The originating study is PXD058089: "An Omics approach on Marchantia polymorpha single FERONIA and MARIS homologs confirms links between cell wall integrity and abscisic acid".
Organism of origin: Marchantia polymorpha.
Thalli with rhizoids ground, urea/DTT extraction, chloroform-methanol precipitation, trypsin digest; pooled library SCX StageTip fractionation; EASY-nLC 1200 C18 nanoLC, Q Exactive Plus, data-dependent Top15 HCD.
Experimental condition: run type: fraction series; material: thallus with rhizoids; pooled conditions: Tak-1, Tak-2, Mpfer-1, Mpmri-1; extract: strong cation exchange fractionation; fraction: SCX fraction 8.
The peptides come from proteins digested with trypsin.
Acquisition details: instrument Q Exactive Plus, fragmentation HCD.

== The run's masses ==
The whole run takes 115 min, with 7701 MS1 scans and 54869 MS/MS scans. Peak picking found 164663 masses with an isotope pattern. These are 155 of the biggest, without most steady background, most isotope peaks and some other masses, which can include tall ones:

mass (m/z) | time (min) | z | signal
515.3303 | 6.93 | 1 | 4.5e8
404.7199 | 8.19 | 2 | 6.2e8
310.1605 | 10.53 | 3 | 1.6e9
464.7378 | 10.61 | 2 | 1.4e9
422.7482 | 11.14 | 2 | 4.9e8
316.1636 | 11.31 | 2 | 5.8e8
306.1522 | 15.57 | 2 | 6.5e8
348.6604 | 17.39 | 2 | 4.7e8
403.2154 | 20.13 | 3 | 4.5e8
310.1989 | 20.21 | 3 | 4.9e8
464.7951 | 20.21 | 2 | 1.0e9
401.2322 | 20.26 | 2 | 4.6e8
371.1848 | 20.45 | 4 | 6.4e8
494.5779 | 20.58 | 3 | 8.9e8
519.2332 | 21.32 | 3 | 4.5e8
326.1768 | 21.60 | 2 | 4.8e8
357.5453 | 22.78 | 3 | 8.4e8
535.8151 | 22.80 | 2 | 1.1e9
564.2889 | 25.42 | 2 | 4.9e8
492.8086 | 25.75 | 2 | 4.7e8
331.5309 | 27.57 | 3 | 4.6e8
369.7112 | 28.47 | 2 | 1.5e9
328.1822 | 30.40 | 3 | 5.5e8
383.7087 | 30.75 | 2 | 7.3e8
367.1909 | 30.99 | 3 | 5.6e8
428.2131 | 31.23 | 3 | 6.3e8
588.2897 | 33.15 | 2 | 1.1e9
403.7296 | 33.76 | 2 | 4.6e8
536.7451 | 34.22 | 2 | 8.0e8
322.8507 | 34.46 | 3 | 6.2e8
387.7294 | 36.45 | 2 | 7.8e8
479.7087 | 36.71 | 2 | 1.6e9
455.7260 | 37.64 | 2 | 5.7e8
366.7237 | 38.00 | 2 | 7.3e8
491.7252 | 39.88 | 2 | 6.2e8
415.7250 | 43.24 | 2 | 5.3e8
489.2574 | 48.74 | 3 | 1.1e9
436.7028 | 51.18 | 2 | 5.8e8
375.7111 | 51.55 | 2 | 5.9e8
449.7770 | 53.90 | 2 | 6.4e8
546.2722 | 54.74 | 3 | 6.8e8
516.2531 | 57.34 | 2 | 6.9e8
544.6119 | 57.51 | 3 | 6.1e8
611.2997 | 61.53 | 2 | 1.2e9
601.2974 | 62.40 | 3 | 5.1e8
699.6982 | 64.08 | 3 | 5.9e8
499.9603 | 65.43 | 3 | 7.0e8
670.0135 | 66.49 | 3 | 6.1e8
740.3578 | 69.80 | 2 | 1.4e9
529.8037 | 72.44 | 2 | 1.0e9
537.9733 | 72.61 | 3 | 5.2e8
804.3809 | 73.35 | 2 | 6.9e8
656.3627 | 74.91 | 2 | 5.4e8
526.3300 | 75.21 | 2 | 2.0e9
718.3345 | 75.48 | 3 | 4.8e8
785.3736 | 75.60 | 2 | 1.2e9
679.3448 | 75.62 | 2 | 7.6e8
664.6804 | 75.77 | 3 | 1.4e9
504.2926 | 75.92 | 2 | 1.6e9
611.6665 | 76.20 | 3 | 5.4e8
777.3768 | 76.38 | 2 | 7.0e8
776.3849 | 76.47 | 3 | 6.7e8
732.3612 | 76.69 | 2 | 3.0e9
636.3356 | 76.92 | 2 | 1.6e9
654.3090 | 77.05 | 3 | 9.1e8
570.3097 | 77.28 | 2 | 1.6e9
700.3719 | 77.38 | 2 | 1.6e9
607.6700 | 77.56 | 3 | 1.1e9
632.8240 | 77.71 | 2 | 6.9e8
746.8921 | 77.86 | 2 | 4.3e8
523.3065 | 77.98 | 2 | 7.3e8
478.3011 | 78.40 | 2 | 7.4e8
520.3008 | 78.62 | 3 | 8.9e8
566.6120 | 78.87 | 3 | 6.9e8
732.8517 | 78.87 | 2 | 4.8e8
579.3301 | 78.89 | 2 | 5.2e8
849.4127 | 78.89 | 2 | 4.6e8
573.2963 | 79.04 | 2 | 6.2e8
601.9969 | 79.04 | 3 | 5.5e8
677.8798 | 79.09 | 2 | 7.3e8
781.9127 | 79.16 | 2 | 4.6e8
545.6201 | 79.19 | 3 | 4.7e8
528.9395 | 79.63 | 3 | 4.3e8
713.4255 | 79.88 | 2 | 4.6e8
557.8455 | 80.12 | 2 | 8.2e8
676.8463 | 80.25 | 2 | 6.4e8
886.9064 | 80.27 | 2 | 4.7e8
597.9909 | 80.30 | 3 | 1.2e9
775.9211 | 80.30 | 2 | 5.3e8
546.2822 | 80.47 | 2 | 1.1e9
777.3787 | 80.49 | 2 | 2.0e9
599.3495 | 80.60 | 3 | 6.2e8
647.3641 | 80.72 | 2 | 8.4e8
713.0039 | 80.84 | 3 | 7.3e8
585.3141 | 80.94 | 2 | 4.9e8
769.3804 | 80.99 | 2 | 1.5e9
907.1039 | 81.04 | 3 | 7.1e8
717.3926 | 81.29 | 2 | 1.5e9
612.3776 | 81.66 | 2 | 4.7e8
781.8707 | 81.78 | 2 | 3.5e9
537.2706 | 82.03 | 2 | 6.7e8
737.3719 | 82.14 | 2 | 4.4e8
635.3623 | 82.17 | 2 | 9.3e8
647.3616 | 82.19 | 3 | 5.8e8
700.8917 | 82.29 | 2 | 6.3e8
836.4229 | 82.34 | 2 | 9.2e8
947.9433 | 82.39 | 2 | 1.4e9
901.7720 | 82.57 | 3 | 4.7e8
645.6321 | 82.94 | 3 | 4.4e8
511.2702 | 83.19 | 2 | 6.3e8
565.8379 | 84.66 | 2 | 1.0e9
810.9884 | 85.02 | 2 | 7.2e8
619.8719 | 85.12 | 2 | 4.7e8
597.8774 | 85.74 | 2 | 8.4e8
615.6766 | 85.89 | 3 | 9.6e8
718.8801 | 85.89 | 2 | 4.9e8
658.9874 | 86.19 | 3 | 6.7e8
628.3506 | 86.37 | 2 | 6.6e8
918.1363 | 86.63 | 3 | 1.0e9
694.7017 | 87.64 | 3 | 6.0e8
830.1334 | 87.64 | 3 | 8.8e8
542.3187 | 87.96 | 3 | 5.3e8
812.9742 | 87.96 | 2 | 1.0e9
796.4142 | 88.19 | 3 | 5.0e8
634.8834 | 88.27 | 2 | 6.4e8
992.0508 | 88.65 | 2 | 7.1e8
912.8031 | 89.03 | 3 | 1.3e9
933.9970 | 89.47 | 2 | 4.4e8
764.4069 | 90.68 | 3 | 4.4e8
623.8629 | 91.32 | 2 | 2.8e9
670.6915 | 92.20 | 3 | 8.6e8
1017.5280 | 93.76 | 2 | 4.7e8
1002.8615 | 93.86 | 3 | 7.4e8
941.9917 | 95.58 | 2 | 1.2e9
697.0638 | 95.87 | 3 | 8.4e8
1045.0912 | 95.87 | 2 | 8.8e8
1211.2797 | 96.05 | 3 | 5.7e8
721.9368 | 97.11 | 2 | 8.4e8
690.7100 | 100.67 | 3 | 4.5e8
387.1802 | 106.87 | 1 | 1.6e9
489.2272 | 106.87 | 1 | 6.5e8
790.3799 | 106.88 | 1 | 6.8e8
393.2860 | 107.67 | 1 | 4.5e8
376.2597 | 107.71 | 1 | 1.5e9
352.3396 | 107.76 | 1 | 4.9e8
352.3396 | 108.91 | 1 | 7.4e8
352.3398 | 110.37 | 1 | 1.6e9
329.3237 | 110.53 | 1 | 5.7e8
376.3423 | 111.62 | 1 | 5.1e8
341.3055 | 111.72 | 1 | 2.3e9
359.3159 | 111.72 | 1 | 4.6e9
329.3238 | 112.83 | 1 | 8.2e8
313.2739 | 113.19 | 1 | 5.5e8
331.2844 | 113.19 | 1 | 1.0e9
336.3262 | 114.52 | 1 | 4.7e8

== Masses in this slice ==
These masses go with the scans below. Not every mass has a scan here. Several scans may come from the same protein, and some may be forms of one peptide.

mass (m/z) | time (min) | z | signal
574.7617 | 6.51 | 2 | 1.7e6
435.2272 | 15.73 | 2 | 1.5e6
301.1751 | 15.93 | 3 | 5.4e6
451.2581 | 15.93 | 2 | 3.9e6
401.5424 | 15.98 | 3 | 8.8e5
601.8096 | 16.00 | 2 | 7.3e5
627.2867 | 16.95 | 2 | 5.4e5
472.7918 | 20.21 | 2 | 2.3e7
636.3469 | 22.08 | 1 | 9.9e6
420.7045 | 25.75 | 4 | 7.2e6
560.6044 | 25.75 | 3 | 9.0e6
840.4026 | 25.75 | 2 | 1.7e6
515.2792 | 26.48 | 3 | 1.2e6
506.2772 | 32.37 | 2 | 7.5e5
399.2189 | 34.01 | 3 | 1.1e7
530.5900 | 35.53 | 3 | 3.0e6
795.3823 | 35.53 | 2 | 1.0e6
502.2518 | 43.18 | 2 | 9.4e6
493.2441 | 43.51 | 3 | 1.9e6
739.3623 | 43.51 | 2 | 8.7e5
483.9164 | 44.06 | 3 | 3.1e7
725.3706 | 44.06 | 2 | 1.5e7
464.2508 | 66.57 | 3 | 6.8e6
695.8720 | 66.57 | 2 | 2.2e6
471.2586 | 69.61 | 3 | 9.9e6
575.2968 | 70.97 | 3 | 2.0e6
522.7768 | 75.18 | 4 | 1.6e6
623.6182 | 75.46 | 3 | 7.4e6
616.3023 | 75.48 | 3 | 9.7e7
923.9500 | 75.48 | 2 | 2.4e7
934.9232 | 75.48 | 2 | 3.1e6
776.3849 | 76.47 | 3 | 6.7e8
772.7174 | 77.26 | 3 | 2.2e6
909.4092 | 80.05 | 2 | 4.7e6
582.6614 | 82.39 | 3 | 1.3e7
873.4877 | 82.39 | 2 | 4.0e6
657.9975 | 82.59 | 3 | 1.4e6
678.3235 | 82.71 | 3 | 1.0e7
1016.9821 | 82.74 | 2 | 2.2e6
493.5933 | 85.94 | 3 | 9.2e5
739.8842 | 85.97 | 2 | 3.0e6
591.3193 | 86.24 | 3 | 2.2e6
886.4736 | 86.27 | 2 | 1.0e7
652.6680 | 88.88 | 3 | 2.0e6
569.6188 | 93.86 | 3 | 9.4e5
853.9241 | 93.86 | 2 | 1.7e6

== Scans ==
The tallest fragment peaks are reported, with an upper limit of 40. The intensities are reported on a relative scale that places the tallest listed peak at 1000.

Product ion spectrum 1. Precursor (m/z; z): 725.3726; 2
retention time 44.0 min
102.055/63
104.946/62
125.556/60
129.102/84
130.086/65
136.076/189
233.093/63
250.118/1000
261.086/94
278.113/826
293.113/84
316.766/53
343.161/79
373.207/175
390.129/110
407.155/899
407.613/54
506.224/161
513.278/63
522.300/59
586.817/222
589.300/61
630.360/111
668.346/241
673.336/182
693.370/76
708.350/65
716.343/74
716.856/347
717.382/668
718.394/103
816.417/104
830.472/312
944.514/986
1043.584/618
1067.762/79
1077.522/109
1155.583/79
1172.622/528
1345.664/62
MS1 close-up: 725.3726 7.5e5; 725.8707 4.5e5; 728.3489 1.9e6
Best candidate: NYEVNLSTRPEK
ID confidence: near certain
Protein: threonine--tRNA ligase (AXG93_313s1010, A0A176VFV9)
Ion assignments: 250.12: a2+, 944.51: y8+, 407.16: b3+, 278.11: b2+, 717.38: y6+, 1043.58: y9+, 1172.62: y10+, 716.86: precursor-NH3++, 830.47: y7+, 668.35: y11++, 586.82: y10++, 136.08: immonium Y, 373.21: y3+, 506.22: b4+, 630.36: y5+, 390.13: b3-NH3+, 1077.52: b9+, 261.09: b2-NH3+, 129.10: y1-H2O+, 293.11: int. YE, 343.16: int. EVN, 130.09: y1-NH3+, 102.06: immonium E, 522.30: y9++

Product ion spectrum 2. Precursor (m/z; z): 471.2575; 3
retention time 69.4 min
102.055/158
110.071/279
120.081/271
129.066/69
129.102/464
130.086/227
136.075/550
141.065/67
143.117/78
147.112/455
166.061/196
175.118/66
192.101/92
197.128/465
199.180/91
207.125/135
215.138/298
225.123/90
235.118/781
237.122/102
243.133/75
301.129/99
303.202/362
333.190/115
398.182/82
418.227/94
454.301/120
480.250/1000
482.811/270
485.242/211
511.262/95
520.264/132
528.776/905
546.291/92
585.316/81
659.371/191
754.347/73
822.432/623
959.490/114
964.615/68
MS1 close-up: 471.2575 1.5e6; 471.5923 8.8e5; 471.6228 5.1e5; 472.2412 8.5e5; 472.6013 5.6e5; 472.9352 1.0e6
Best candidate: ELLPHYLQDGVK
ID confidence: near certain
Protein: C2 DOCK-type domain-containing protein (AXG93_4542s1580, A0A176W0N7)
Ion assignments: 480.25: y8++, 528.78: y9++, 235.12: int. PH, 822.43: y7+, 136.08: immonium Y, 129.10: y1-H2O+, 147.11: y1+, 303.20: y3+, 215.14: a2+, 110.07: immonium H, 130.09: y1-NH3+, 659.37: y6+, 102.06: a1+, 207.13: int. PH-CO, 520.26: y9-NH3++, 959.49: y8+, 301.13: int. HY, 511.26: int. LPHY, 418.23: y4+, 546.29: y5+, 225.12: b2-H2O+, 398.18: int. PHY, 585.32: y10++, 243.13: b2+, 754.35: int. PHYLQD

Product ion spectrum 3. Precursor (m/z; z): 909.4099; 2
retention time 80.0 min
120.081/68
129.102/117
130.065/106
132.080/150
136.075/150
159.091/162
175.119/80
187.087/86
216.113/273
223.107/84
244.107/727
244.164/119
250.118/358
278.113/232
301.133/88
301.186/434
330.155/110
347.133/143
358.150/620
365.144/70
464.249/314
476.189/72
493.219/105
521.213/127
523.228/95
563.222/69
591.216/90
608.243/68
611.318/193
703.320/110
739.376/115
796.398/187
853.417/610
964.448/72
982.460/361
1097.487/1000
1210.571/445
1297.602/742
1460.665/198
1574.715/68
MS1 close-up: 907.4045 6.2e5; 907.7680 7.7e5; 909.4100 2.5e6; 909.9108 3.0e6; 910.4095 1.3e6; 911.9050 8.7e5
Best candidate: GWNYSIDEGGGAFYGPK
ID confidence: near certain
Protein: threonine--tRNA ligase (AXG93_313s1010, A0A176VFV9)
Ion assignments: 1097.49: y11+, 1297.60: y13+, 244.11: b2+, 358.15: b3+, 853.42: y9+, 1210.57: y12+, 301.19: y3+, 982.46: y10+, 250.12: int. NY-CO, 464.25: y4+, 216.11: a2+, 278.11: int. NY, 1460.67: y14+, 611.32: y5+, 796.40: y8+, 159.09: immonium W, 136.08: immonium Y, 347.13: int. NYS-H2O, 521.21: b4+, 244.16: y2+, 129.10: y1-H2O+, 739.38: y7+, 703.32: b6-H2O+, 330.16: a3+, 493.22: a4+, 591.22: b5-NH3+, 964.45: y10-H2O+, 365.14: int. NYS, 1574.72: y15+, 120.08: immonium F, 608.24: b5+

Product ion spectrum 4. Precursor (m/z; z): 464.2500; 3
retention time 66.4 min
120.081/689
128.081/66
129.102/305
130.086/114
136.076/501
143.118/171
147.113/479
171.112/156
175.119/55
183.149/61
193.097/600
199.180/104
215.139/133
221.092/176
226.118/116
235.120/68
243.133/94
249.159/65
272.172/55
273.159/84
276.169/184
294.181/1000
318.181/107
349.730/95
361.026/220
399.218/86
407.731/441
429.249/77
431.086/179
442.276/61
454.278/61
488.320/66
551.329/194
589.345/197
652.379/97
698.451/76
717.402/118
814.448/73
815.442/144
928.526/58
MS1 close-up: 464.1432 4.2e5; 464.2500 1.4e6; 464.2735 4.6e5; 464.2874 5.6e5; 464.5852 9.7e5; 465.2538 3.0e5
Best candidate: GYELLYTPHVAK
ID confidence: near certain
Protein: threonine--tRNA ligase (AXG93_313s1010, A0A176VFV9)
Ion assignments: 193.10: a2+, 136.08: immonium Y, 147.11: y1+, 129.10: y1-H2O+, 551.33: y5+, 276.17: y5++, 221.09: b2+, 815.44: y7+, 130.09: y1-NH3+, 318.18: y6-NH3++, 652.38: y6+, 399.22: y7-H2O++, 454.28: y4+, 928.53: y8+

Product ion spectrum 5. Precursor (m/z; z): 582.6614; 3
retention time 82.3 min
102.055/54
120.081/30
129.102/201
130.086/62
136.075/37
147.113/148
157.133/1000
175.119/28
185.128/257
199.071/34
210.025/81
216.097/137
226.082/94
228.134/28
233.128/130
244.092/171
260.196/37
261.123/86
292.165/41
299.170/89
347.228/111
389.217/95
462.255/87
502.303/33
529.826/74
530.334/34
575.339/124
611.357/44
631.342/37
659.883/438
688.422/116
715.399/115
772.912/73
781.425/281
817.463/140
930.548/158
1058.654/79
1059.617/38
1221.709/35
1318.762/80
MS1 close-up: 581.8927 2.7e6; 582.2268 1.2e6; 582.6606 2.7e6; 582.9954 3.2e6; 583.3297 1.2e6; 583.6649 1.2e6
Best candidate: AINEPYKLEILDSIK
ID confidence: near certain
Protein: threonine--tRNA ligase (AXG93_313s1010, A0A176VFV9)
Ion assignments: 157.13: a2+, 659.88: y11++, 781.43: y13++, 185.13: b2+, 129.10: y1-H2O+, 244.09: int. NE, 930.55: y8+, 147.11: y1+, 817.46: y7+, 216.10: int. NE-CO, 233.13: int. PY-CO, 575.34: y5+, 688.42: y6+, 715.40: y12-H2O++, 347.23: y3+, 389.22: int. PYK, 226.08: int. NE-H2O, 299.17: b3+, 462.26: y4+, 261.12: int. PY, 1318.76: y11+, 529.83: y9++, 772.91: y13-NH3++, 130.09: y1-NH3+, 102.06: immonium E, 611.36: y10++, 292.17: int. YK, 136.08: immonium Y, 260.20: y2+, 631.34: int. PYKLE, 1221.71: y10+, 502.30: int. PYKL, 228.13: int. IN

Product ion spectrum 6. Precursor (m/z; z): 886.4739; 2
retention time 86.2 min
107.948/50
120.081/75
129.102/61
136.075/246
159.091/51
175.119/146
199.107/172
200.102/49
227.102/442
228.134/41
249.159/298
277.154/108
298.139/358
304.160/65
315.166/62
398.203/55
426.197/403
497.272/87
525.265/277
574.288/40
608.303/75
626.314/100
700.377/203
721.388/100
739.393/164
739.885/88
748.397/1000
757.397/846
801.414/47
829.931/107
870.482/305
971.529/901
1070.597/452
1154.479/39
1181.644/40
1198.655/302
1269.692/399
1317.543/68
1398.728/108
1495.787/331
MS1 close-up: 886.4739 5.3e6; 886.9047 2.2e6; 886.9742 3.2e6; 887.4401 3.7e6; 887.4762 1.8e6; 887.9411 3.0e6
Best candidate: LYPEAQVTIGPWIER
ID confidence: near certain
Protein: threonine--tRNA ligase (AXG93_313s1010, A0A176VFV9)
Ion assignments: 748.40: y13++, 971.53: y8+, 757.40: y6+, 1070.60: y9+, 227.10: int. PE, 426.20: int. PEAQ, 1269.69: y11+, 298.14: int. PEA, 1495.79: y13+, 870.48: y7+, 1198.66: y10+, 249.16: a2+, 525.27: int. PEAQV, 136.08: immonium Y, 700.38: y5+, 199.11: int. PE-CO, 739.39: y6-H2O+, 175.12: y1+, 277.15: b2+, 1398.73: y12+, 829.93: y14++, 626.31: int. PEAQVT, 739.89: y13-NH3++, 304.16: y2+, 159.09: immonium W, 200.10: int. AQ, 801.41: b7+, 228.13: int. QV, 574.29: b5+

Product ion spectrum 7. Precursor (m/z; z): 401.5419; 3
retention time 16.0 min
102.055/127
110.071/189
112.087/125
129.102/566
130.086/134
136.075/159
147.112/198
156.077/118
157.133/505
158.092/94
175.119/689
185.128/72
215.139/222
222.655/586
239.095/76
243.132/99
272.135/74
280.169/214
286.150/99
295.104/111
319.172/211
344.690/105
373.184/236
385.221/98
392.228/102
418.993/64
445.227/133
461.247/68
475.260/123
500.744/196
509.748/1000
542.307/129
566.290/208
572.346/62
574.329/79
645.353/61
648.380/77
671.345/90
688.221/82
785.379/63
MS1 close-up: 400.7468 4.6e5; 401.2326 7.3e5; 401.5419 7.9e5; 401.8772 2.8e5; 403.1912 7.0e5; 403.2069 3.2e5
Best candidate: AIEREEGVSGR
ID confidence: near certain
Protein: MI domain-containing protein (AXG93_2964s1260, A0A176VIT2)
Ion assignments: 509.75: y9++, 175.12: y1+, 157.13: a2+, 215.14: int. IE-CO, 319.17: y3+, 566.29: y10++, 500.74: y9-H2O++, 445.23: y8++, 102.06: immonium E, 112.09: immonium R-NH3, 475.26: y5+, 243.13: int. IE, 286.15: int. ER, 158.09: y1-NH3+, 185.13: b2+, 785.38: b7+

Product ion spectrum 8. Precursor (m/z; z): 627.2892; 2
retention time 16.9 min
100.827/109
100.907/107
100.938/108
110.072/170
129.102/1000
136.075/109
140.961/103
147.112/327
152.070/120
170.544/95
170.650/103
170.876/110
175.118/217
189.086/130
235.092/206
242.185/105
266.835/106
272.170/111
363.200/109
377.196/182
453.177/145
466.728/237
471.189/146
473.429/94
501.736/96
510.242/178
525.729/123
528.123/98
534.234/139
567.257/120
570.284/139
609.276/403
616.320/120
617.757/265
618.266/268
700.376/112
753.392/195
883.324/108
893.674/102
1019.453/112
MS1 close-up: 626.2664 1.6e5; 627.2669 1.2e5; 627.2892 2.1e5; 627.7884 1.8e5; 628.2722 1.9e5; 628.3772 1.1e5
Best candidate: none found

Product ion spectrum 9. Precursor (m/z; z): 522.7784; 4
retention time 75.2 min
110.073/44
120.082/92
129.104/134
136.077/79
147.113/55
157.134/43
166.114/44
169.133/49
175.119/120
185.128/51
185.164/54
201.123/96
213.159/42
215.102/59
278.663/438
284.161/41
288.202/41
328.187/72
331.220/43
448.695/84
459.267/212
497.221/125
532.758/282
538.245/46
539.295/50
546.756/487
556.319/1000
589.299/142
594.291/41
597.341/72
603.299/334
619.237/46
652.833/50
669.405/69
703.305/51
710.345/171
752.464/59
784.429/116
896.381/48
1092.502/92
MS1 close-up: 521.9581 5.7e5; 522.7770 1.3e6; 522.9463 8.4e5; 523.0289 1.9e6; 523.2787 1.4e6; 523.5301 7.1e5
Best candidate: SDKQHEGGGPVLVDIPGLNR
ID confidence: very likely
Protein: C2 DOCK-type domain-containing protein (AXG93_4542s1580, A0A176W0N7)
Ion assignments: 556.32: y5+, 546.76: b11++, 278.66: y5++, 603.30: b12++, 459.27: y4+, 710.35: b14++, 497.22: b10++, 175.12: y1+, 784.43: y7+, 1092.50: b11+, 448.70: b9++, 328.19: int. LVD, 669.41: y6+, 215.10: int. VD, 185.16: int. VL-CO, 539.30: y5-NH3+, 652.83: b13++, 896.38: b9+, 538.25: b11-NH3++, 110.07: immonium H, 213.16: int. VL, 594.29: b12-H2O++

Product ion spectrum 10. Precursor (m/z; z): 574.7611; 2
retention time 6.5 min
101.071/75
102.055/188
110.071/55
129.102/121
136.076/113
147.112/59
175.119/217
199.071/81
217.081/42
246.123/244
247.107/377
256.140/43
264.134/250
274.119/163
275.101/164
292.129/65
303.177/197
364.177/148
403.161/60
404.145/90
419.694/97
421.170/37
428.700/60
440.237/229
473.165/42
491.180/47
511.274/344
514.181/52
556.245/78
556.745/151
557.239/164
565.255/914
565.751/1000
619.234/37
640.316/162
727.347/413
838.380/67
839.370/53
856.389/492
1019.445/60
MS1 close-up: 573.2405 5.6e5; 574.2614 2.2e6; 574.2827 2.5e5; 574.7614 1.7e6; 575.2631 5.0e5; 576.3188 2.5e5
Best candidate: unknown

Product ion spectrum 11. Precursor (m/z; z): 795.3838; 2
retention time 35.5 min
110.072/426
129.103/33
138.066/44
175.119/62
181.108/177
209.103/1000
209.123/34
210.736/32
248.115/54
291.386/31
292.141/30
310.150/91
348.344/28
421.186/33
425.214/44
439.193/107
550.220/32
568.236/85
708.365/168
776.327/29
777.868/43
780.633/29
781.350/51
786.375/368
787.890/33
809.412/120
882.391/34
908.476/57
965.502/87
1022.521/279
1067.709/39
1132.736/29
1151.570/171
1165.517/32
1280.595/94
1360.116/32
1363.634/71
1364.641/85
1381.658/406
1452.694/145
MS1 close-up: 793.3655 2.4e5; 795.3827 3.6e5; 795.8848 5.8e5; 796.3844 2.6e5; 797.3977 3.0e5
Best candidate: HATEEGGVTPSVYSR
ID confidence: near certain
Protein: C2 DOCK-type domain-containing protein (AXG93_4542s1580, A0A176W0N7)
Ion assignments: 209.10: b2+, 110.07: immonium H, 1381.66: y13+, 786.38: precursor-H2O++, 1022.52: y10+, 181.11: a2+, 1151.57: y11+, 708.37: y6+, 1452.69: y14+, 809.41: y7+, 439.19: b4+, 1280.60: y12+, 310.15: b3+, 965.50: y9+, 568.24: b5+, 1364.64: y13-NH3+, 1363.63: y13-H2O+, 175.12: y1+, 908.48: y8+, 781.35: b8+, 425.21: y3+, 882.39: b9+, 421.19: b4-H2O+, 550.22: b5-H2O+, 292.14: b3-H2O+

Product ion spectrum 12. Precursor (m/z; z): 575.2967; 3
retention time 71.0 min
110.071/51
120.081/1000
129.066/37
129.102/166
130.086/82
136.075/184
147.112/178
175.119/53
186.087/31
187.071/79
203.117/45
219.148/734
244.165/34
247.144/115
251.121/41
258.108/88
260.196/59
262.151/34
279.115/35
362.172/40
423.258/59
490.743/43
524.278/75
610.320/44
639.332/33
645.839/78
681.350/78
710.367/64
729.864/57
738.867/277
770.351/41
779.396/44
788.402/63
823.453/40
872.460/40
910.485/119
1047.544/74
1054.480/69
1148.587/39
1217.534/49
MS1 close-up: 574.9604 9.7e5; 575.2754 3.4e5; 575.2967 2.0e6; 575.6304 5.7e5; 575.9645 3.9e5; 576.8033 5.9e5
Best candidate: FVDAAATHSIATDYIK isolated at M+1
ID confidence: near certain
Protein: C2 DOCK-type domain-containing protein (AXG93_4542s1580, A0A176W0N7)
Ion assignments: 120.08: immonium F, 219.15: a2+, 738.87: y14++, 136.08: immonium Y, 147.11: y1+, 129.10: y1-H2O+, 910.49: y8+, 247.14: b2+, 258.11: int. DAA, 130.09: y1-NH3+, 187.07: int. DA, 645.84: y12++, 681.35: y13++, 524.28: y9++, 1047.54: y9+, 710.37: y6+, 788.40: y15++, 423.26: y3+, 260.20: y2+, 729.86: y14-H2O++, 110.07: immonium H, 779.40: y15-H2O++, 610.32: y11++, 362.17: b3+, 823.45: y7+, 1148.59: y10+, 639.33: y5+

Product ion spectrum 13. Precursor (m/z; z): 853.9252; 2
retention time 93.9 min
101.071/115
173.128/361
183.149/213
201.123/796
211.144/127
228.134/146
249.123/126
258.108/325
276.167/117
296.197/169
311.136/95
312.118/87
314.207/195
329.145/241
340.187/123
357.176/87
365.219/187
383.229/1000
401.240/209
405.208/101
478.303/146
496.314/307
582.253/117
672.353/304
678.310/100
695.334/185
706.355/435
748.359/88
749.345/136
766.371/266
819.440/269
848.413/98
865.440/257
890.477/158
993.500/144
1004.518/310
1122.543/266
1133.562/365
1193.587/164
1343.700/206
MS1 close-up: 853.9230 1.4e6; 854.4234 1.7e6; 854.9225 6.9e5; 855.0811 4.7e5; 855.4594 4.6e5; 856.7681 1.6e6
Best candidate: EFSPIENAIGMIETR
ID confidence: near certain
Protein: C2 DOCK-type domain-containing protein (AXG93_4542s1580, A0A176W0N7)
Ion assignments: 706.36: y6+, 1133.56: y10+, 1004.52: y9+, 672.35: y12++, 819.44: y7+, 1343.70: y12+, 890.48: y8+, 249.12: a2+, 340.19: int. PIE, 276.17: y2+, 405.21: y3+, 357.18: int. IEN

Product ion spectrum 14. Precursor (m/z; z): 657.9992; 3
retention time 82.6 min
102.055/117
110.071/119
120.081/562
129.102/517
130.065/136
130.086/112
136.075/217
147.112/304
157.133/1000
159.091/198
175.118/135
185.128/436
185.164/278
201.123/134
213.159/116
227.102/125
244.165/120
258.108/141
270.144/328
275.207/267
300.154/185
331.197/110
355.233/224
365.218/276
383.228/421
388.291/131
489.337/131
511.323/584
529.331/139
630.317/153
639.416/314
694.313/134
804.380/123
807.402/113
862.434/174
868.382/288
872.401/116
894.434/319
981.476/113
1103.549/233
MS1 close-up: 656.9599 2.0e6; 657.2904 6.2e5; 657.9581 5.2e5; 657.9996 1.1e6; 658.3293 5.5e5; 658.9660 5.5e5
Best candidate: ALDAAVEHALLGPM(ox)TGFDK
ID confidence: very likely
Protein: C2 DOCK-type domain-containing protein (AXG93_4542s1580, A0A176W0N7)
Ion assignments: 157.13: a2+, 120.08: immonium F, 129.10: y1-H2O+, 185.13: b2+, 894.43: y17++, 147.11: y1+, 868.38: y8+, 355.23: int. ALLG, 300.15: b3+, 862.43: y17-CH4SO++, 258.11: int. DAA, 110.07: immonium H, 102.06: immonium E, 807.40: b8+, 981.48: y9+, 130.09: y1-NH3+

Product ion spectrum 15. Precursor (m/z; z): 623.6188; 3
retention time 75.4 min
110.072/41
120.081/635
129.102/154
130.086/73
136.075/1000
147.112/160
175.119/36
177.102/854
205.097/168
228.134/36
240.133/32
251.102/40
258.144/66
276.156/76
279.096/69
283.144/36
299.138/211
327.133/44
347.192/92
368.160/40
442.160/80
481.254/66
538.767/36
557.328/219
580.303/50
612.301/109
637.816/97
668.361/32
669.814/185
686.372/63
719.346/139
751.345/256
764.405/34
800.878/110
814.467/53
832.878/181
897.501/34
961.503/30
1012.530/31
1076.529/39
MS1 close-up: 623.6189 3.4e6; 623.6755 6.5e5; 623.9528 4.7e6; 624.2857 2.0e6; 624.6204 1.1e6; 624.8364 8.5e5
Best candidate: GFYYDFDM(ox)KEPLAEK
ID confidence: near certain
Protein: threonine--tRNA ligase (AXG93_313s1010, A0A176VFV9)
Ion assignments: 136.08: immonium Y, 177.10: a2+, 120.08: immonium F, 751.35: y12++, 557.33: y5+, 299.14: int. YY-CO, 669.81: y11++, 832.88: y13++, 205.10: b2+, 147.11: y1+, 129.10: y1-H2O+, 719.35: y12-CH4SO++, 800.88: y13-CH4SO++, 612.30: y10++, 637.82: y11-CH4SO++, 347.19: y3+, 442.16: int. YYD, 276.16: y2+, 130.09: y1-NH3+, 279.10: int. YD, 481.25: y8++, 258.14: y2-H2O+, 686.37: y6+, 814.47: y7+, 580.30: y10-CH4SO++, 327.13: int. YY, 368.16: b3+, 251.10: int. YD-CO, 1076.53: y9+, 538.77: y9++, 897.50: y8-CH4SO+, 668.36: y6-H2O+, 1012.53: y9-CH4SO+, 961.50: y8+

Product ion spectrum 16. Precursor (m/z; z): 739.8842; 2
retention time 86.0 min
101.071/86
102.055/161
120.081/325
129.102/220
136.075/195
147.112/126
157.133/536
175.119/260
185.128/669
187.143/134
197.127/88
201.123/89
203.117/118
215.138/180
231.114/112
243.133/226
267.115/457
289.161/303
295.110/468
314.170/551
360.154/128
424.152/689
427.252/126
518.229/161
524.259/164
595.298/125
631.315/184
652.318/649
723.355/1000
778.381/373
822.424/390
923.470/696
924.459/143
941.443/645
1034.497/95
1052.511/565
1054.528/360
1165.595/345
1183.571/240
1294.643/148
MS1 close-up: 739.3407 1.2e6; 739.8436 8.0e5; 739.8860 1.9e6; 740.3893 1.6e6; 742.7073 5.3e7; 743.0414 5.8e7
Best candidate: ALELETVAGAYWR
ID confidence: near certain
Protein: threonine--tRNA ligase (AXG93_313s1010, A0A176VFV9)
Ion assignments: 723.36: y6+, 923.47: y8+, 185.13: b2+, 652.32: y5+, 1052.51: y9+, 314.17: b3+, 157.13: a2+, 822.42: y7+, 1165.60: y10+, 175.12: y1+, 243.13: int. LE, 136.08: immonium Y, 215.14: int. LE-CO, 524.26: y3+, 102.06: immonium E, 1294.64: y11+, 427.25: b4+, 595.30: y4+, 1034.50: y9-H2O+, 201.12: int. TV
Likely also present: M(ox)FEIYFLNDNR/2 at m/z 739.34, with 289.16: y2+, 295.11: b2+, 424.15: b3+, 518.23: y4+, 631.32: y5+, 778.38: y6+, 941.44: y7+, 1054.53: y8+, 1183.57: y9+

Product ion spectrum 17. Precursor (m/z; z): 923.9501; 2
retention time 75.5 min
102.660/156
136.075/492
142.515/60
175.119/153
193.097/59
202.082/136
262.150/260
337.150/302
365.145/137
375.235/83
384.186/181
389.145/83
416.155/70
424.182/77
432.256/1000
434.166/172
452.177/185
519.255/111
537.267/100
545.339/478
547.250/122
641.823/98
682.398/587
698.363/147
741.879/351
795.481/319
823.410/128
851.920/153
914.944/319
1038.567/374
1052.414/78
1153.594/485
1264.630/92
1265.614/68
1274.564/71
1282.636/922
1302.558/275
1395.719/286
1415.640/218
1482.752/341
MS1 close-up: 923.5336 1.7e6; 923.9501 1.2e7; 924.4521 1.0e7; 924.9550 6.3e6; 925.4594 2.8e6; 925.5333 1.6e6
Best candidate: SGGYSIEDNELHIGLSR
ID confidence: near certain
Protein: FAD-binding PCMH-type domain-containing protein (Mp_1g28790, A0AAF6AVC5)
Ion assignments: 432.26: y4+, 1282.64: y11+, 682.40: y6+, 136.08: immonium Y, 1153.59: y10+, 545.34: y5+, 1038.57: y9+, 741.88: y13++, 1482.75: y13+, 914.94: precursor-H2O++, 795.48: y7+, 337.15: a4+, 1395.72: y12+, 1302.56: b12+, 262.15: y2+, 1415.64: b13+, 452.18: b5+, 434.17: b5-H2O+, 175.12: y1+, 851.92: y15++, 698.36: y12++, 365.15: b4+, 202.08: b3+, 823.41: y14++, 547.25: b6-H2O+, 641.82: y11++, 1264.63: y11-H2O+, 375.24: y3+, 1052.41: b10+, 424.18: a5+, 1274.56: a12+, 1265.61: y11-NH3+

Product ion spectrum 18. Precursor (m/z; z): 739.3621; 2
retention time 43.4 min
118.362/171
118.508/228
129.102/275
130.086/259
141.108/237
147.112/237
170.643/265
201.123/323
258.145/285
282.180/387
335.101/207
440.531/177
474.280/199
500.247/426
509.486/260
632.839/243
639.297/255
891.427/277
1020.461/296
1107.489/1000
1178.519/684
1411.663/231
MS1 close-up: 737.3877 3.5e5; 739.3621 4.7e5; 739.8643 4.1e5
Best candidate: LSVASEYEVSHEK
ID confidence: near certain
Protein: C2 DOCK-type domain-containing protein (AXG93_4542s1580, A0A176W0N7)
Ion assignments: 1107.49: y9+, 1178.52: y10+, 500.25: y4+, 282.18: b3-H2O+, 201.12: b2+, 1020.46: y8+, 258.15: y2-H2O+, 891.43: y7+, 129.10: y1-H2O+, 130.09: y1-NH3+, 639.30: y11++, 147.11: y1+

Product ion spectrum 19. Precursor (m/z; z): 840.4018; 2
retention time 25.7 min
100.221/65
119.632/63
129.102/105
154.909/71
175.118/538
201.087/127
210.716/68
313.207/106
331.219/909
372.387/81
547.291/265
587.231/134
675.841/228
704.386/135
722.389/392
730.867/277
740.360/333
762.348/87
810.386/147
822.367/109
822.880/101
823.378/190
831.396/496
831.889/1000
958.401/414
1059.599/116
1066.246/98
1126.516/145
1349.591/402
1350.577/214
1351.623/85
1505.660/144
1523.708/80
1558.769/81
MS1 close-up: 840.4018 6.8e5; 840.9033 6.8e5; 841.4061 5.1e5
Best candidate: AEEQEKQDYLDRR
ID confidence: near certain
Protein: FAD-binding PCMH-type domain-containing protein (Mp_1g28790, A0AAF6AVC5)
Ion assignments: 831.89: precursor-NH3++, 331.22: y2+, 175.12: y1+, 831.40: precursor-H2O++, 958.40: b8+, 1349.59: b11+, 722.39: y5+, 740.36: y11++, 547.29: y8++, 675.84: y10++, 1505.66: b12+, 704.39: y5-H2O+, 587.23: b5+, 201.09: b2+, 313.21: y2-H2O+

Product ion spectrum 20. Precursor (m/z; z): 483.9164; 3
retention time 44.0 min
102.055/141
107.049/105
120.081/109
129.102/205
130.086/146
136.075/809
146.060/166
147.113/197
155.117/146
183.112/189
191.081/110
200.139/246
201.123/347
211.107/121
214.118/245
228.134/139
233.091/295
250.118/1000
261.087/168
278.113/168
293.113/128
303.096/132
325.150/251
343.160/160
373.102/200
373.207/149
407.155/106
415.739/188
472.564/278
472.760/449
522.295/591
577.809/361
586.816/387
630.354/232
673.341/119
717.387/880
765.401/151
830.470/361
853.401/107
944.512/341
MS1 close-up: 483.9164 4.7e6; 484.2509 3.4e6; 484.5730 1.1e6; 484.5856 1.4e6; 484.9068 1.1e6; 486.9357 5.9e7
Same neutral mass as scan 1, at another charge and at about the same time. Shared peaks include scan 1's b3+, y3+, y5+, y6+, y7+, y8+, y9++ and y10++.
Best candidate: NYEVNLSTRPEK
ID confidence: near certain
Protein: threonine--tRNA ligase (AXG93_313s1010, A0A176VFV9)
Ion assignments: 250.12: a2+, 717.39: y6+, 136.08: immonium Y, 522.30: y9++, 472.76: y8++, 586.82: y10++, 577.81: y10-H2O++, 830.47: y7+, 201.12: int. LS, 944.51: y8+, 325.15: int. EVN-H2O, 200.14: int. NL-CO, 214.12: int. VN, 630.35: y5+, 129.10: y1-H2O+, 147.11: y1+, 183.11: int. LS-H2O, 415.74: y7++, 278.11: b2+, 261.09: b2-NH3+, 343.16: int. EVN, 373.21: y3+, 130.09: y1-NH3+, 102.06: immonium E, 228.13: int. NL, 293.11: int. YE, 407.16: b3+

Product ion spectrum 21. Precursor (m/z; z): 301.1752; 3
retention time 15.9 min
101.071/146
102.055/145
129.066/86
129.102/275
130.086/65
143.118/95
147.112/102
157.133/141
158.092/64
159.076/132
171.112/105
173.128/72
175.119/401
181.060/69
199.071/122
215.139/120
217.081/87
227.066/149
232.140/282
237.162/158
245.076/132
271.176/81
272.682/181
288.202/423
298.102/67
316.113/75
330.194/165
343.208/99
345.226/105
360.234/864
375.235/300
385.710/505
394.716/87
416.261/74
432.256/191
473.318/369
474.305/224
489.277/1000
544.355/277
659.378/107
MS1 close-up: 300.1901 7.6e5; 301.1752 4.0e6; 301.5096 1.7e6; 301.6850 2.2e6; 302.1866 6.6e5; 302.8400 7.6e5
Best candidate: IEDAIGRK
ID confidence: near certain
Protein: threonine--tRNA ligase (AXG93_313s1010, A0A176VFV9)
Ion assignments: 360.23: y3+, 385.71: y7-H2O++, 473.32: y4+, 544.36: y5+, 129.10: y1-H2O+, 272.68: y5++, 330.19: y6++, 237.16: y4++, 102.06: immonium E, 215.14: a2+, 659.38: y6+, 147.11: y1+, 343.21: y3-NH3+, 394.72: y7++, 316.11: int. EDA, 298.10: int. EDA-H2O, 130.09: y1-NH3+

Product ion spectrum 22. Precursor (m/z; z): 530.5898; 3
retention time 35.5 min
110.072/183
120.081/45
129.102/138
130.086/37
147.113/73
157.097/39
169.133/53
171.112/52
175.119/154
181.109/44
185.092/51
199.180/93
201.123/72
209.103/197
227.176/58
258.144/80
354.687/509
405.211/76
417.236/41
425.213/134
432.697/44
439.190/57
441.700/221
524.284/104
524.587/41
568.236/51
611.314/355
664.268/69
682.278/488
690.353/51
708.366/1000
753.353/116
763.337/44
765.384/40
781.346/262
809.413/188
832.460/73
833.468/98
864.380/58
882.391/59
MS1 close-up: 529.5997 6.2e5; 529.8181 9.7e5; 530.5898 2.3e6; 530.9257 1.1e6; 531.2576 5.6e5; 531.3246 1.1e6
Same neutral mass as scan 11, in a different charge state and at about the same time. The peaks in common include that scan's b4+, b5+, b8+, b9+, y1+, y3+, y6+ and y7+.
Best candidate: HATEEGGVTPSVYSR
ID confidence: near certain
Protein: C2 DOCK-type domain-containing protein (AXG93_4542s1580, A0A176W0N7)
Ion assignments: 708.37: y6+, 354.69: y6++, 682.28: b7+, 611.31: y5+, 781.35: b8+, 441.70: b9++, 209.10: b2+, 809.41: y7+, 110.07: immonium H, 175.12: y1+, 129.10: int. GV-CO, 425.21: y3+, 753.35: a8+, 524.28: y4+, 258.14: int. GVT, 405.21: y7++, 201.12: int. VT, 664.27: b7-H2O+, 882.39: b9+, 864.38: b9-H2O+, 439.19: b4+, 690.35: y6-H2O+, 185.09: int. PS, 568.24: b5+, 432.70: b9-H2O++, 181.11: a2+, 763.34: b8-H2O+, 524.59: precursor-H2O+++, 157.10: int. GV

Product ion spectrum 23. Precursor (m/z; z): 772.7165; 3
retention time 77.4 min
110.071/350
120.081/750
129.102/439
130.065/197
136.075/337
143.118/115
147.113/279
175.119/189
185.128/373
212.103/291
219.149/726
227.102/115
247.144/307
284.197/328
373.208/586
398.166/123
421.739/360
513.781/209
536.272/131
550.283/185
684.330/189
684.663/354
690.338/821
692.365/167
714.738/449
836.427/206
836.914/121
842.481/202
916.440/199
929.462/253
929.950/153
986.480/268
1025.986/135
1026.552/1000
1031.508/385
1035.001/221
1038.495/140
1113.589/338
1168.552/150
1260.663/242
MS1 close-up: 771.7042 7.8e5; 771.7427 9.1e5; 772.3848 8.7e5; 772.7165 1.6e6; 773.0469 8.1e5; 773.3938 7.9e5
Best candidate: unidentified

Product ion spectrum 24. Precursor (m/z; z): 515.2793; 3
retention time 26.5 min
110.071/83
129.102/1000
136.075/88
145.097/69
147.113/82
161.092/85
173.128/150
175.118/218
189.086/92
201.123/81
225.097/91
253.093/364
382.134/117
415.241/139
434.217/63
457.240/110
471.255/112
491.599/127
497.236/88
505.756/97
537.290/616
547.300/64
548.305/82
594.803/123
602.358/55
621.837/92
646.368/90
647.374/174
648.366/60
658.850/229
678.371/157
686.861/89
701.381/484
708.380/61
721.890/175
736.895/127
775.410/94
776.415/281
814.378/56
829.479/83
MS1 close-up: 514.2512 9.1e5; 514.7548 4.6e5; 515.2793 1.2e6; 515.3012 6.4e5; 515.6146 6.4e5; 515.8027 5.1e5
Best candidate: unidentified
Part of the spectrum fits: DHEVLVC(cam)R/2 at m/z 514.25, with 175.12: y1+, 253.09: b2+, 382.13: b3+, 434.22: y3+, 547.30: y4+, 646.37: y5+, 775.41: y6+

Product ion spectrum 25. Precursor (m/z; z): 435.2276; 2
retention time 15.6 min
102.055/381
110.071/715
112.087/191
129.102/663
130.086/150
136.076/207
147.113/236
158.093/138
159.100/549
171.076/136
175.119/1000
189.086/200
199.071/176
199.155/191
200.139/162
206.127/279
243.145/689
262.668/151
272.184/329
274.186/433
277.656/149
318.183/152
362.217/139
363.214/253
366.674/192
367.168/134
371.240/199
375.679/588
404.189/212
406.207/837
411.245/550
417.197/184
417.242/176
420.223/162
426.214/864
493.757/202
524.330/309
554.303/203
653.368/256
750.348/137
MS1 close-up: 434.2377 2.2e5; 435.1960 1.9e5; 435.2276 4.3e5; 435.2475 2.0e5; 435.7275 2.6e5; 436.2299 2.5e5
Best candidate: ESELHVR
ID confidence: near certain
Protein: MI domain-containing protein (AXG93_2964s1260, A0A176VIT2)
Ion assignments: 175.12: y1+, 110.07: immonium H, 411.25: y3+, 274.19: y2+, 102.06: a1+, 524.33: y4+, 653.37: y5+, 189.09: a2+, 112.09: immonium R-NH3, 199.07: b2-H2O+, 318.18: y5-H2O++, 262.67: y4++, 158.09: y1-NH3+

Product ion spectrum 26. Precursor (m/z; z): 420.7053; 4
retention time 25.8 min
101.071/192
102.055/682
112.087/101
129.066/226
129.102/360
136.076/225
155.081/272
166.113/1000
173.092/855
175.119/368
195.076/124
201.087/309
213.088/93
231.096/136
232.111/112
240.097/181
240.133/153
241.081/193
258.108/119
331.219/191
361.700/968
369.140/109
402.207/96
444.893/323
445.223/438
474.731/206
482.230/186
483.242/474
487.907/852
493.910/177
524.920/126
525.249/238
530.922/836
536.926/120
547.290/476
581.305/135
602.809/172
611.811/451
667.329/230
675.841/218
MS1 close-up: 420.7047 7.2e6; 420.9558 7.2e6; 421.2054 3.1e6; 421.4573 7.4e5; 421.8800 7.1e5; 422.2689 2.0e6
Same neutral mass as scan 19, in a different charge state and at about the same time. Shared peaks include that scan's b2+, y1+, y2+, y8++ and y10++.
Best candidate: AEEQEKQDYLDRR
ID confidence: near certain
Protein: FAD-binding PCMH-type domain-containing protein (Mp_1g28790, A0AAF6AVC5)
Ion assignments: 166.11: y2++, 361.70: y5++, 173.09: a2+, 102.06: immonium E, 547.29: y8++, 483.24: y7++, 611.81: y9++, 175.12: y1+, 201.09: b2+, 667.33: y10-NH3++, 136.08: immonium Y, 675.84: y10++, 474.73: y7-NH3++, 101.07: immonium Q, 331.22: y2+, 240.10: int. EQ-H2O, 493.91: y11+++, 602.81: y9-H2O++, 536.93: y12+++, 258.11: int. EQ, 112.09: immonium R-NH3

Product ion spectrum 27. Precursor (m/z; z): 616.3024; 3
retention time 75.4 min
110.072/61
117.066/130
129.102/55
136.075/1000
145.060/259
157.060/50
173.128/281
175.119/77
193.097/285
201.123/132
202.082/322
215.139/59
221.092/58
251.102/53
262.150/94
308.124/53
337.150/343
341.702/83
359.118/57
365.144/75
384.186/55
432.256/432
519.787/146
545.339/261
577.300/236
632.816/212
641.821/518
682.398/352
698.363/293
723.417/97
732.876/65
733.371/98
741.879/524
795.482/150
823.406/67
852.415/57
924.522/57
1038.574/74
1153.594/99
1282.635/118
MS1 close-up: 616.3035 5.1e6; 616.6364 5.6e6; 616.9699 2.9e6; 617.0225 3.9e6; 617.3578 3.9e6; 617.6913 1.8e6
Same neutral mass as scan 17, in a different charge state and at about the same time. Recurring here: that scan's y7+, y9+, y10+, y11+, y11++, y12++, y13++ and y14++.
Best candidate: SGGYSIEDNELHIGLSR
ID confidence: near certain
Protein: FAD-binding PCMH-type domain-containing protein (Mp_1g28790, A0AAF6AVC5)
Ion assignments: 136.08: immonium Y, 741.88: y13++, 641.82: y11++, 432.26: y4+, 682.40: y6+, 337.15: a4+, 202.08: b3+, 698.36: y12++, 193.10: int. GY-CO, 173.13: int. SI-CO, 545.34: y5+, 145.06: b2+, 577.30: y10++, 632.82: y11-H2O++, 795.48: y7+, 519.79: y9++, 201.12: int. SI, 117.07: a2+, 1282.64: y11+, 1153.59: y10+, 733.37: y13-NH3++, 262.15: y2+, 341.70: y6++, 175.12: y1+, 365.14: b4+, 1038.57: y9+, 823.41: y14++, 732.88: y13-H2O++, 110.07: immonium H, 221.09: int. GY, 924.52: y8+, 359.12: int. EDN, 251.10: int. YS, 308.12: int. GYS

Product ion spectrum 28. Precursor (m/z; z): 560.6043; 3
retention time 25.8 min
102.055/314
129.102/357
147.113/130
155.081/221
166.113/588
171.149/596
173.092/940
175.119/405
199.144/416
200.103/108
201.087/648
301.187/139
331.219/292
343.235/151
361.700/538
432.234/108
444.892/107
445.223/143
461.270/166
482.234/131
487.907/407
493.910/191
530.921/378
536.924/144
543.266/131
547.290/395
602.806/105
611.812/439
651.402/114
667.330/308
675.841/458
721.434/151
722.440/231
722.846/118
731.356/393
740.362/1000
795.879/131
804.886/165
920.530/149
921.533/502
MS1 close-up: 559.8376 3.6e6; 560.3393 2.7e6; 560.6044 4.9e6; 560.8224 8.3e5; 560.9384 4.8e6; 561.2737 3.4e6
The same neutral mass as scan 26, at another charge and at about the same time. Shared peaks include that scan's y2+, y2++, y5++, y8++, y9++, y10++, y11+++ and y12+++.
Best candidate: AEEQEKQDYLDRR
ID confidence: near certain
Protein: FAD-binding PCMH-type domain-containing protein (Mp_1g28790, A0AAF6AVC5)
Ion assignments: 740.36: y11++, 173.09: a2+, 201.09: b2+, 166.11: y2++, 361.70: y5++, 675.84: y10++, 611.81: y9++, 175.12: y1+, 547.29: y8++, 731.36: y11-H2O++, 102.06: immonium E, 667.33: y10-NH3++, 331.22: y2+, 493.91: y11+++, 804.89: y12++, 536.92: y12+++, 795.88: y12-H2O++, 602.81: y9-H2O++

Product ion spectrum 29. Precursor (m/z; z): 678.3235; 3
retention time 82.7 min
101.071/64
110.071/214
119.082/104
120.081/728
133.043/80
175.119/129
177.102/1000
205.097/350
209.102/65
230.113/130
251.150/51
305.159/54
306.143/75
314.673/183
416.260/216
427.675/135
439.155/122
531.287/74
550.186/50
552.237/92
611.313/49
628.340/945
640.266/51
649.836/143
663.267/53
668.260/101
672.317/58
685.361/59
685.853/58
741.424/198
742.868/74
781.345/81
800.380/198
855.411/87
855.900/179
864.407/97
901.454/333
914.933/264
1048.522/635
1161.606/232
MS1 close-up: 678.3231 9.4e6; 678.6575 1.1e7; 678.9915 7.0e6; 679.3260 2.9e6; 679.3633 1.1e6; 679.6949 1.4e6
Best candidate: GFTQDDAHIFC(cam)LPDQIR
ID confidence: near certain
Protein: threonine--tRNA ligase (AXG93_313s1010, A0A176VFV9)
Ion assignments: 177.10: a2+, 628.34: y5+, 120.08: immonium F, 1048.52: y8+, 205.10: b2+, 901.45: y7+, 914.93: y15++, 1161.61: y9+, 416.26: y3+, 110.07: immonium H, 741.42: y6+, 800.38: y13++, 314.67: y5++, 855.90: y14-NH3++, 649.84: y10++, 427.68: b8-H2O++, 230.11: int. TQ, 175.12: y1+, 439.16: int. DDAH, 864.41: y14++, 855.41: y14-H2O++, 133.04: immonium C(cam), 306.14: b3+, 531.29: y4+, 742.87: y12++, 209.10: int. AH, 101.07: immonium Q, 685.36: y11++, 672.32: precursor-H2O+++, 251.15: int. HI, 611.31: y5-NH3+

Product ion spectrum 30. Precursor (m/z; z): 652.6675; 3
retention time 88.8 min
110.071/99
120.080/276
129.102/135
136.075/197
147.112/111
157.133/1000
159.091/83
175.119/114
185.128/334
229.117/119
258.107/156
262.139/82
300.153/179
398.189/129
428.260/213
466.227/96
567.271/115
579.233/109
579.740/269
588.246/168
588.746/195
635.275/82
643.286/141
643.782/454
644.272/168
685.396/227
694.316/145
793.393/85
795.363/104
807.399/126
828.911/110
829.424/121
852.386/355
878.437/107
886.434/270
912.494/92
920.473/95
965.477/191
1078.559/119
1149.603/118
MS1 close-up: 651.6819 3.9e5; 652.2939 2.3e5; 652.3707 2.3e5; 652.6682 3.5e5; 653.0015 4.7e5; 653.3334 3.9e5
Relative to scan 14, the neutral mass is about 16.00 Da lighter. The peaks in common include that scan's b2+, b3+, b8+ and y1+. Moved by the same mass, divided by the ion's charge: scan 14's y8+ to 852.39, y9+ to 965.48, y17++ to 886.43.
Best candidate: ALDAAVEHALLGPMTGFDK
ID confidence: near certain
Protein: C2 DOCK-type domain-containing protein (AXG93_4542s1580, A0A176W0N7)
Ion assignments: 157.13: a2+, 852.39: y8+, 185.13: b2+, 120.08: immonium F, 886.43: y17++, 965.48: y9+, 300.15: b3+, 258.11: int. DAA, 129.10: y1-H2O+, 398.19: y7++, 807.40: b8+, 1078.56: y10+, 229.12: int. LD, 1149.60: y11+, 567.27: y5+, 147.11: y1+, 828.91: y16++, 878.44: b9+, 795.36: y7+, 110.07: immonium H, 466.23: y4+, 793.39: y15++, 262.14: y2+

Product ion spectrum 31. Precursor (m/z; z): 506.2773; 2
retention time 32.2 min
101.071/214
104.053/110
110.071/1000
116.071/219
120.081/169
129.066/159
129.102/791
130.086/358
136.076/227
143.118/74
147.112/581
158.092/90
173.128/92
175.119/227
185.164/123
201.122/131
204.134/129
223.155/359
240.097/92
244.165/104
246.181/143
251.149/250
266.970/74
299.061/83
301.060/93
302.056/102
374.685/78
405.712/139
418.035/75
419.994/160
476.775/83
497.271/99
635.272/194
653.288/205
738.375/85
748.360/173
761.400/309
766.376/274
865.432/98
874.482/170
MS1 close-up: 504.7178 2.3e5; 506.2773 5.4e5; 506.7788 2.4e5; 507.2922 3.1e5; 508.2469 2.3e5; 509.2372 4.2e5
Best candidate: HLDDATLVK
ID confidence: near certain
Protein: C2 DOCK-type domain-containing protein (AXG93_4542s1580, A0A176W0N7)
Ion assignments: 110.07: immonium H, 129.10: y1-H2O+, 147.11: y1+, 223.16: a2+, 130.09: y1-NH3+, 761.40: y7+, 766.38: b7+, 251.15: b2+, 653.29: b6+, 635.27: b6-H2O+, 748.36: b7-H2O+, 874.48: y8+, 246.18: y2+, 497.27: precursor-H2O++, 865.43: b8+, 738.38: a7+, 374.69: b7-H2O++

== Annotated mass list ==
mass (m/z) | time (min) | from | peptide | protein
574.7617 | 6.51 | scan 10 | not assigned | -
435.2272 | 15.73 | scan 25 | ESELHVR | MI domain-containing protein (A0A176VIT2)
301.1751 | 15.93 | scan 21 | IEDAIGRK | threonine--tRNA ligase (A0A176VFV9)
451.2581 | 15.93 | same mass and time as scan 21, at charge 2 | IEDAIGRK | threonine--tRNA ligase (A0A176VFV9)
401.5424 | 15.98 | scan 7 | AIEREEGVSGR | MI domain-containing protein (A0A176VIT2)
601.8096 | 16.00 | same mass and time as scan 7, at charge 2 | AIEREEGVSGR | MI domain-containing protein (A0A176VIT2)
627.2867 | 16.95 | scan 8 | not assigned | -
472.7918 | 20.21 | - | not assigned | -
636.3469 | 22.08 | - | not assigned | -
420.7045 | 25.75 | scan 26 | AEEQEKQDYLDRR | FAD-binding PCMH-type domain-containing protein (A0AAF6AVC5)
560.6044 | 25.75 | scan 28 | AEEQEKQDYLDRR | FAD-binding PCMH-type domain-containing protein (A0AAF6AVC5)
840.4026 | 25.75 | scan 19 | AEEQEKQDYLDRR | FAD-binding PCMH-type domain-containing protein (A0AAF6AVC5)
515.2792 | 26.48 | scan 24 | not assigned | -
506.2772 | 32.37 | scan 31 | HLDDATLVK | C2 DOCK-type domain-containing protein (A0A176W0N7)
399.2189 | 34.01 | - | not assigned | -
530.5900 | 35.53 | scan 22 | HATEEGGVTPSVYSR | C2 DOCK-type domain-containing protein (A0A176W0N7)
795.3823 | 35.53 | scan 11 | HATEEGGVTPSVYSR | C2 DOCK-type domain-containing protein (A0A176W0N7)
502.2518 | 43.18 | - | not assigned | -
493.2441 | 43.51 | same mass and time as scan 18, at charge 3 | LSVASEYEVSHEK | C2 DOCK-type domain-containing protein (A0A176W0N7)
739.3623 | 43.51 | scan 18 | LSVASEYEVSHEK | C2 DOCK-type domain-containing protein (A0A176W0N7)
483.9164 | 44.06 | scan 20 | NYEVNLSTRPEK | threonine--tRNA ligase (A0A176VFV9)
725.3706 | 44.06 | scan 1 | NYEVNLSTRPEK | threonine--tRNA ligase (A0A176VFV9)
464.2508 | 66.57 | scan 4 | GYELLYTPHVAK | threonine--tRNA ligase (A0A176VFV9)
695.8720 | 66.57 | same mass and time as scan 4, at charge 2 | GYELLYTPHVAK | threonine--tRNA ligase (A0A176VFV9)
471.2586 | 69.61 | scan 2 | ELLPHYLQDGVK | C2 DOCK-type domain-containing protein (A0A176W0N7)
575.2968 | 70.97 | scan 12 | FVDAAATHSIATDYIK isolated at M+1 | C2 DOCK-type domain-containing protein (A0A176W0N7)
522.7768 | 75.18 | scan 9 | SDKQHEGGGPVLVDIPGLNR | C2 DOCK-type domain-containing protein (A0A176W0N7)
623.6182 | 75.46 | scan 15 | GFYYDFDM(ox)KEPLAEK | threonine--tRNA ligase (A0A176VFV9)
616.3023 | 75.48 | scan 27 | SGGYSIEDNELHIGLSR | FAD-binding PCMH-type domain-containing protein (A0AAF6AVC5)
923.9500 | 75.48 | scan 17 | SGGYSIEDNELHIGLSR | FAD-binding PCMH-type domain-containing protein (A0AAF6AVC5)
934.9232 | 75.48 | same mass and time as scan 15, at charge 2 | GFYYDFDM(ox)KEPLAEK | threonine--tRNA ligase (A0A176VFV9)
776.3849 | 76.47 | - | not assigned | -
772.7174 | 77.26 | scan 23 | not assigned | -
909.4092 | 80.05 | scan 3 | GWNYSIDEGGGAFYGPK | threonine--tRNA ligase (A0A176VFV9)
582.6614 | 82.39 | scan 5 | AINEPYKLEILDSIK | threonine--tRNA ligase (A0A176VFV9)
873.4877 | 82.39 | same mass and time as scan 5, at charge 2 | AINEPYKLEILDSIK | threonine--tRNA ligase (A0A176VFV9)
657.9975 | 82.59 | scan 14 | ALDAAVEHALLGPM(ox)TGFDK | C2 DOCK-type domain-containing protein (A0A176W0N7)
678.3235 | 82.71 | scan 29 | GFTQDDAHIFC(cam)LPDQIR | threonine--tRNA ligase (A0A176VFV9)
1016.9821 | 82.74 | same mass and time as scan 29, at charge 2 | GFTQDDAHIFC(cam)LPDQIR | threonine--tRNA ligase (A0A176VFV9)
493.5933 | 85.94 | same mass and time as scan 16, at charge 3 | ALELETVAGAYWR | threonine--tRNA ligase (A0A176VFV9)
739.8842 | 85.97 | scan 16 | ALELETVAGAYWR | threonine--tRNA ligase (A0A176VFV9)
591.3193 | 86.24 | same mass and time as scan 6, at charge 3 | LYPEAQVTIGPWIER | threonine--tRNA ligase (A0A176VFV9)
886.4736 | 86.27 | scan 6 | LYPEAQVTIGPWIER | threonine--tRNA ligase (A0A176VFV9)
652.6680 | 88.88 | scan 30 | ALDAAVEHALLGPMTGFDK | C2 DOCK-type domain-containing protein (A0A176W0N7)
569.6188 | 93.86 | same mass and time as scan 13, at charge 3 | EFSPIENAIGMIETR | C2 DOCK-type domain-containing protein (A0A176W0N7)
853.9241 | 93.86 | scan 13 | EFSPIENAIGMIETR | C2 DOCK-type domain-containing protein (A0A176W0N7)

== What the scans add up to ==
- Scans 1, 3, 4, 5, 6, 15, 16, 20, 21 and 29: 9 peptides of threonine--tRNA ligase (AXG93_313s1010, A0A176VFV9). These scans cover residues 184-213, 248-262, 318-330, 413-424, 503-519, 540-551, 574-590 and 595-602 of its 762 residues.
- Scans 2, 9, 11, 12, 13, 14, 18, 22, 30 and 31: 8 peptides of C2 DOCK-type domain-containing protein (AXG93_4542s1580, A0A176W0N7). These scans cover residues 304-316, 438-452, 542-561, 833-844, 1237-1245, 1402-1417, 1597-1615 and 1945-1959 of its 2079 residues.
- Scans 7 and 25: 2 peptides of MI domain-containing protein (AXG93_2964s1260, A0A176VIT2). These scans cover residues 273-279 and 396-406 of its 1434 residues.
- Scans 17, 19, 26, 27 and 28: 2 peptides of FAD-binding PCMH-type domain-containing protein (Mp_1g28790, A0AAF6AVC5). These scans cover residues 270-286 and 300-312 of its 501 residues.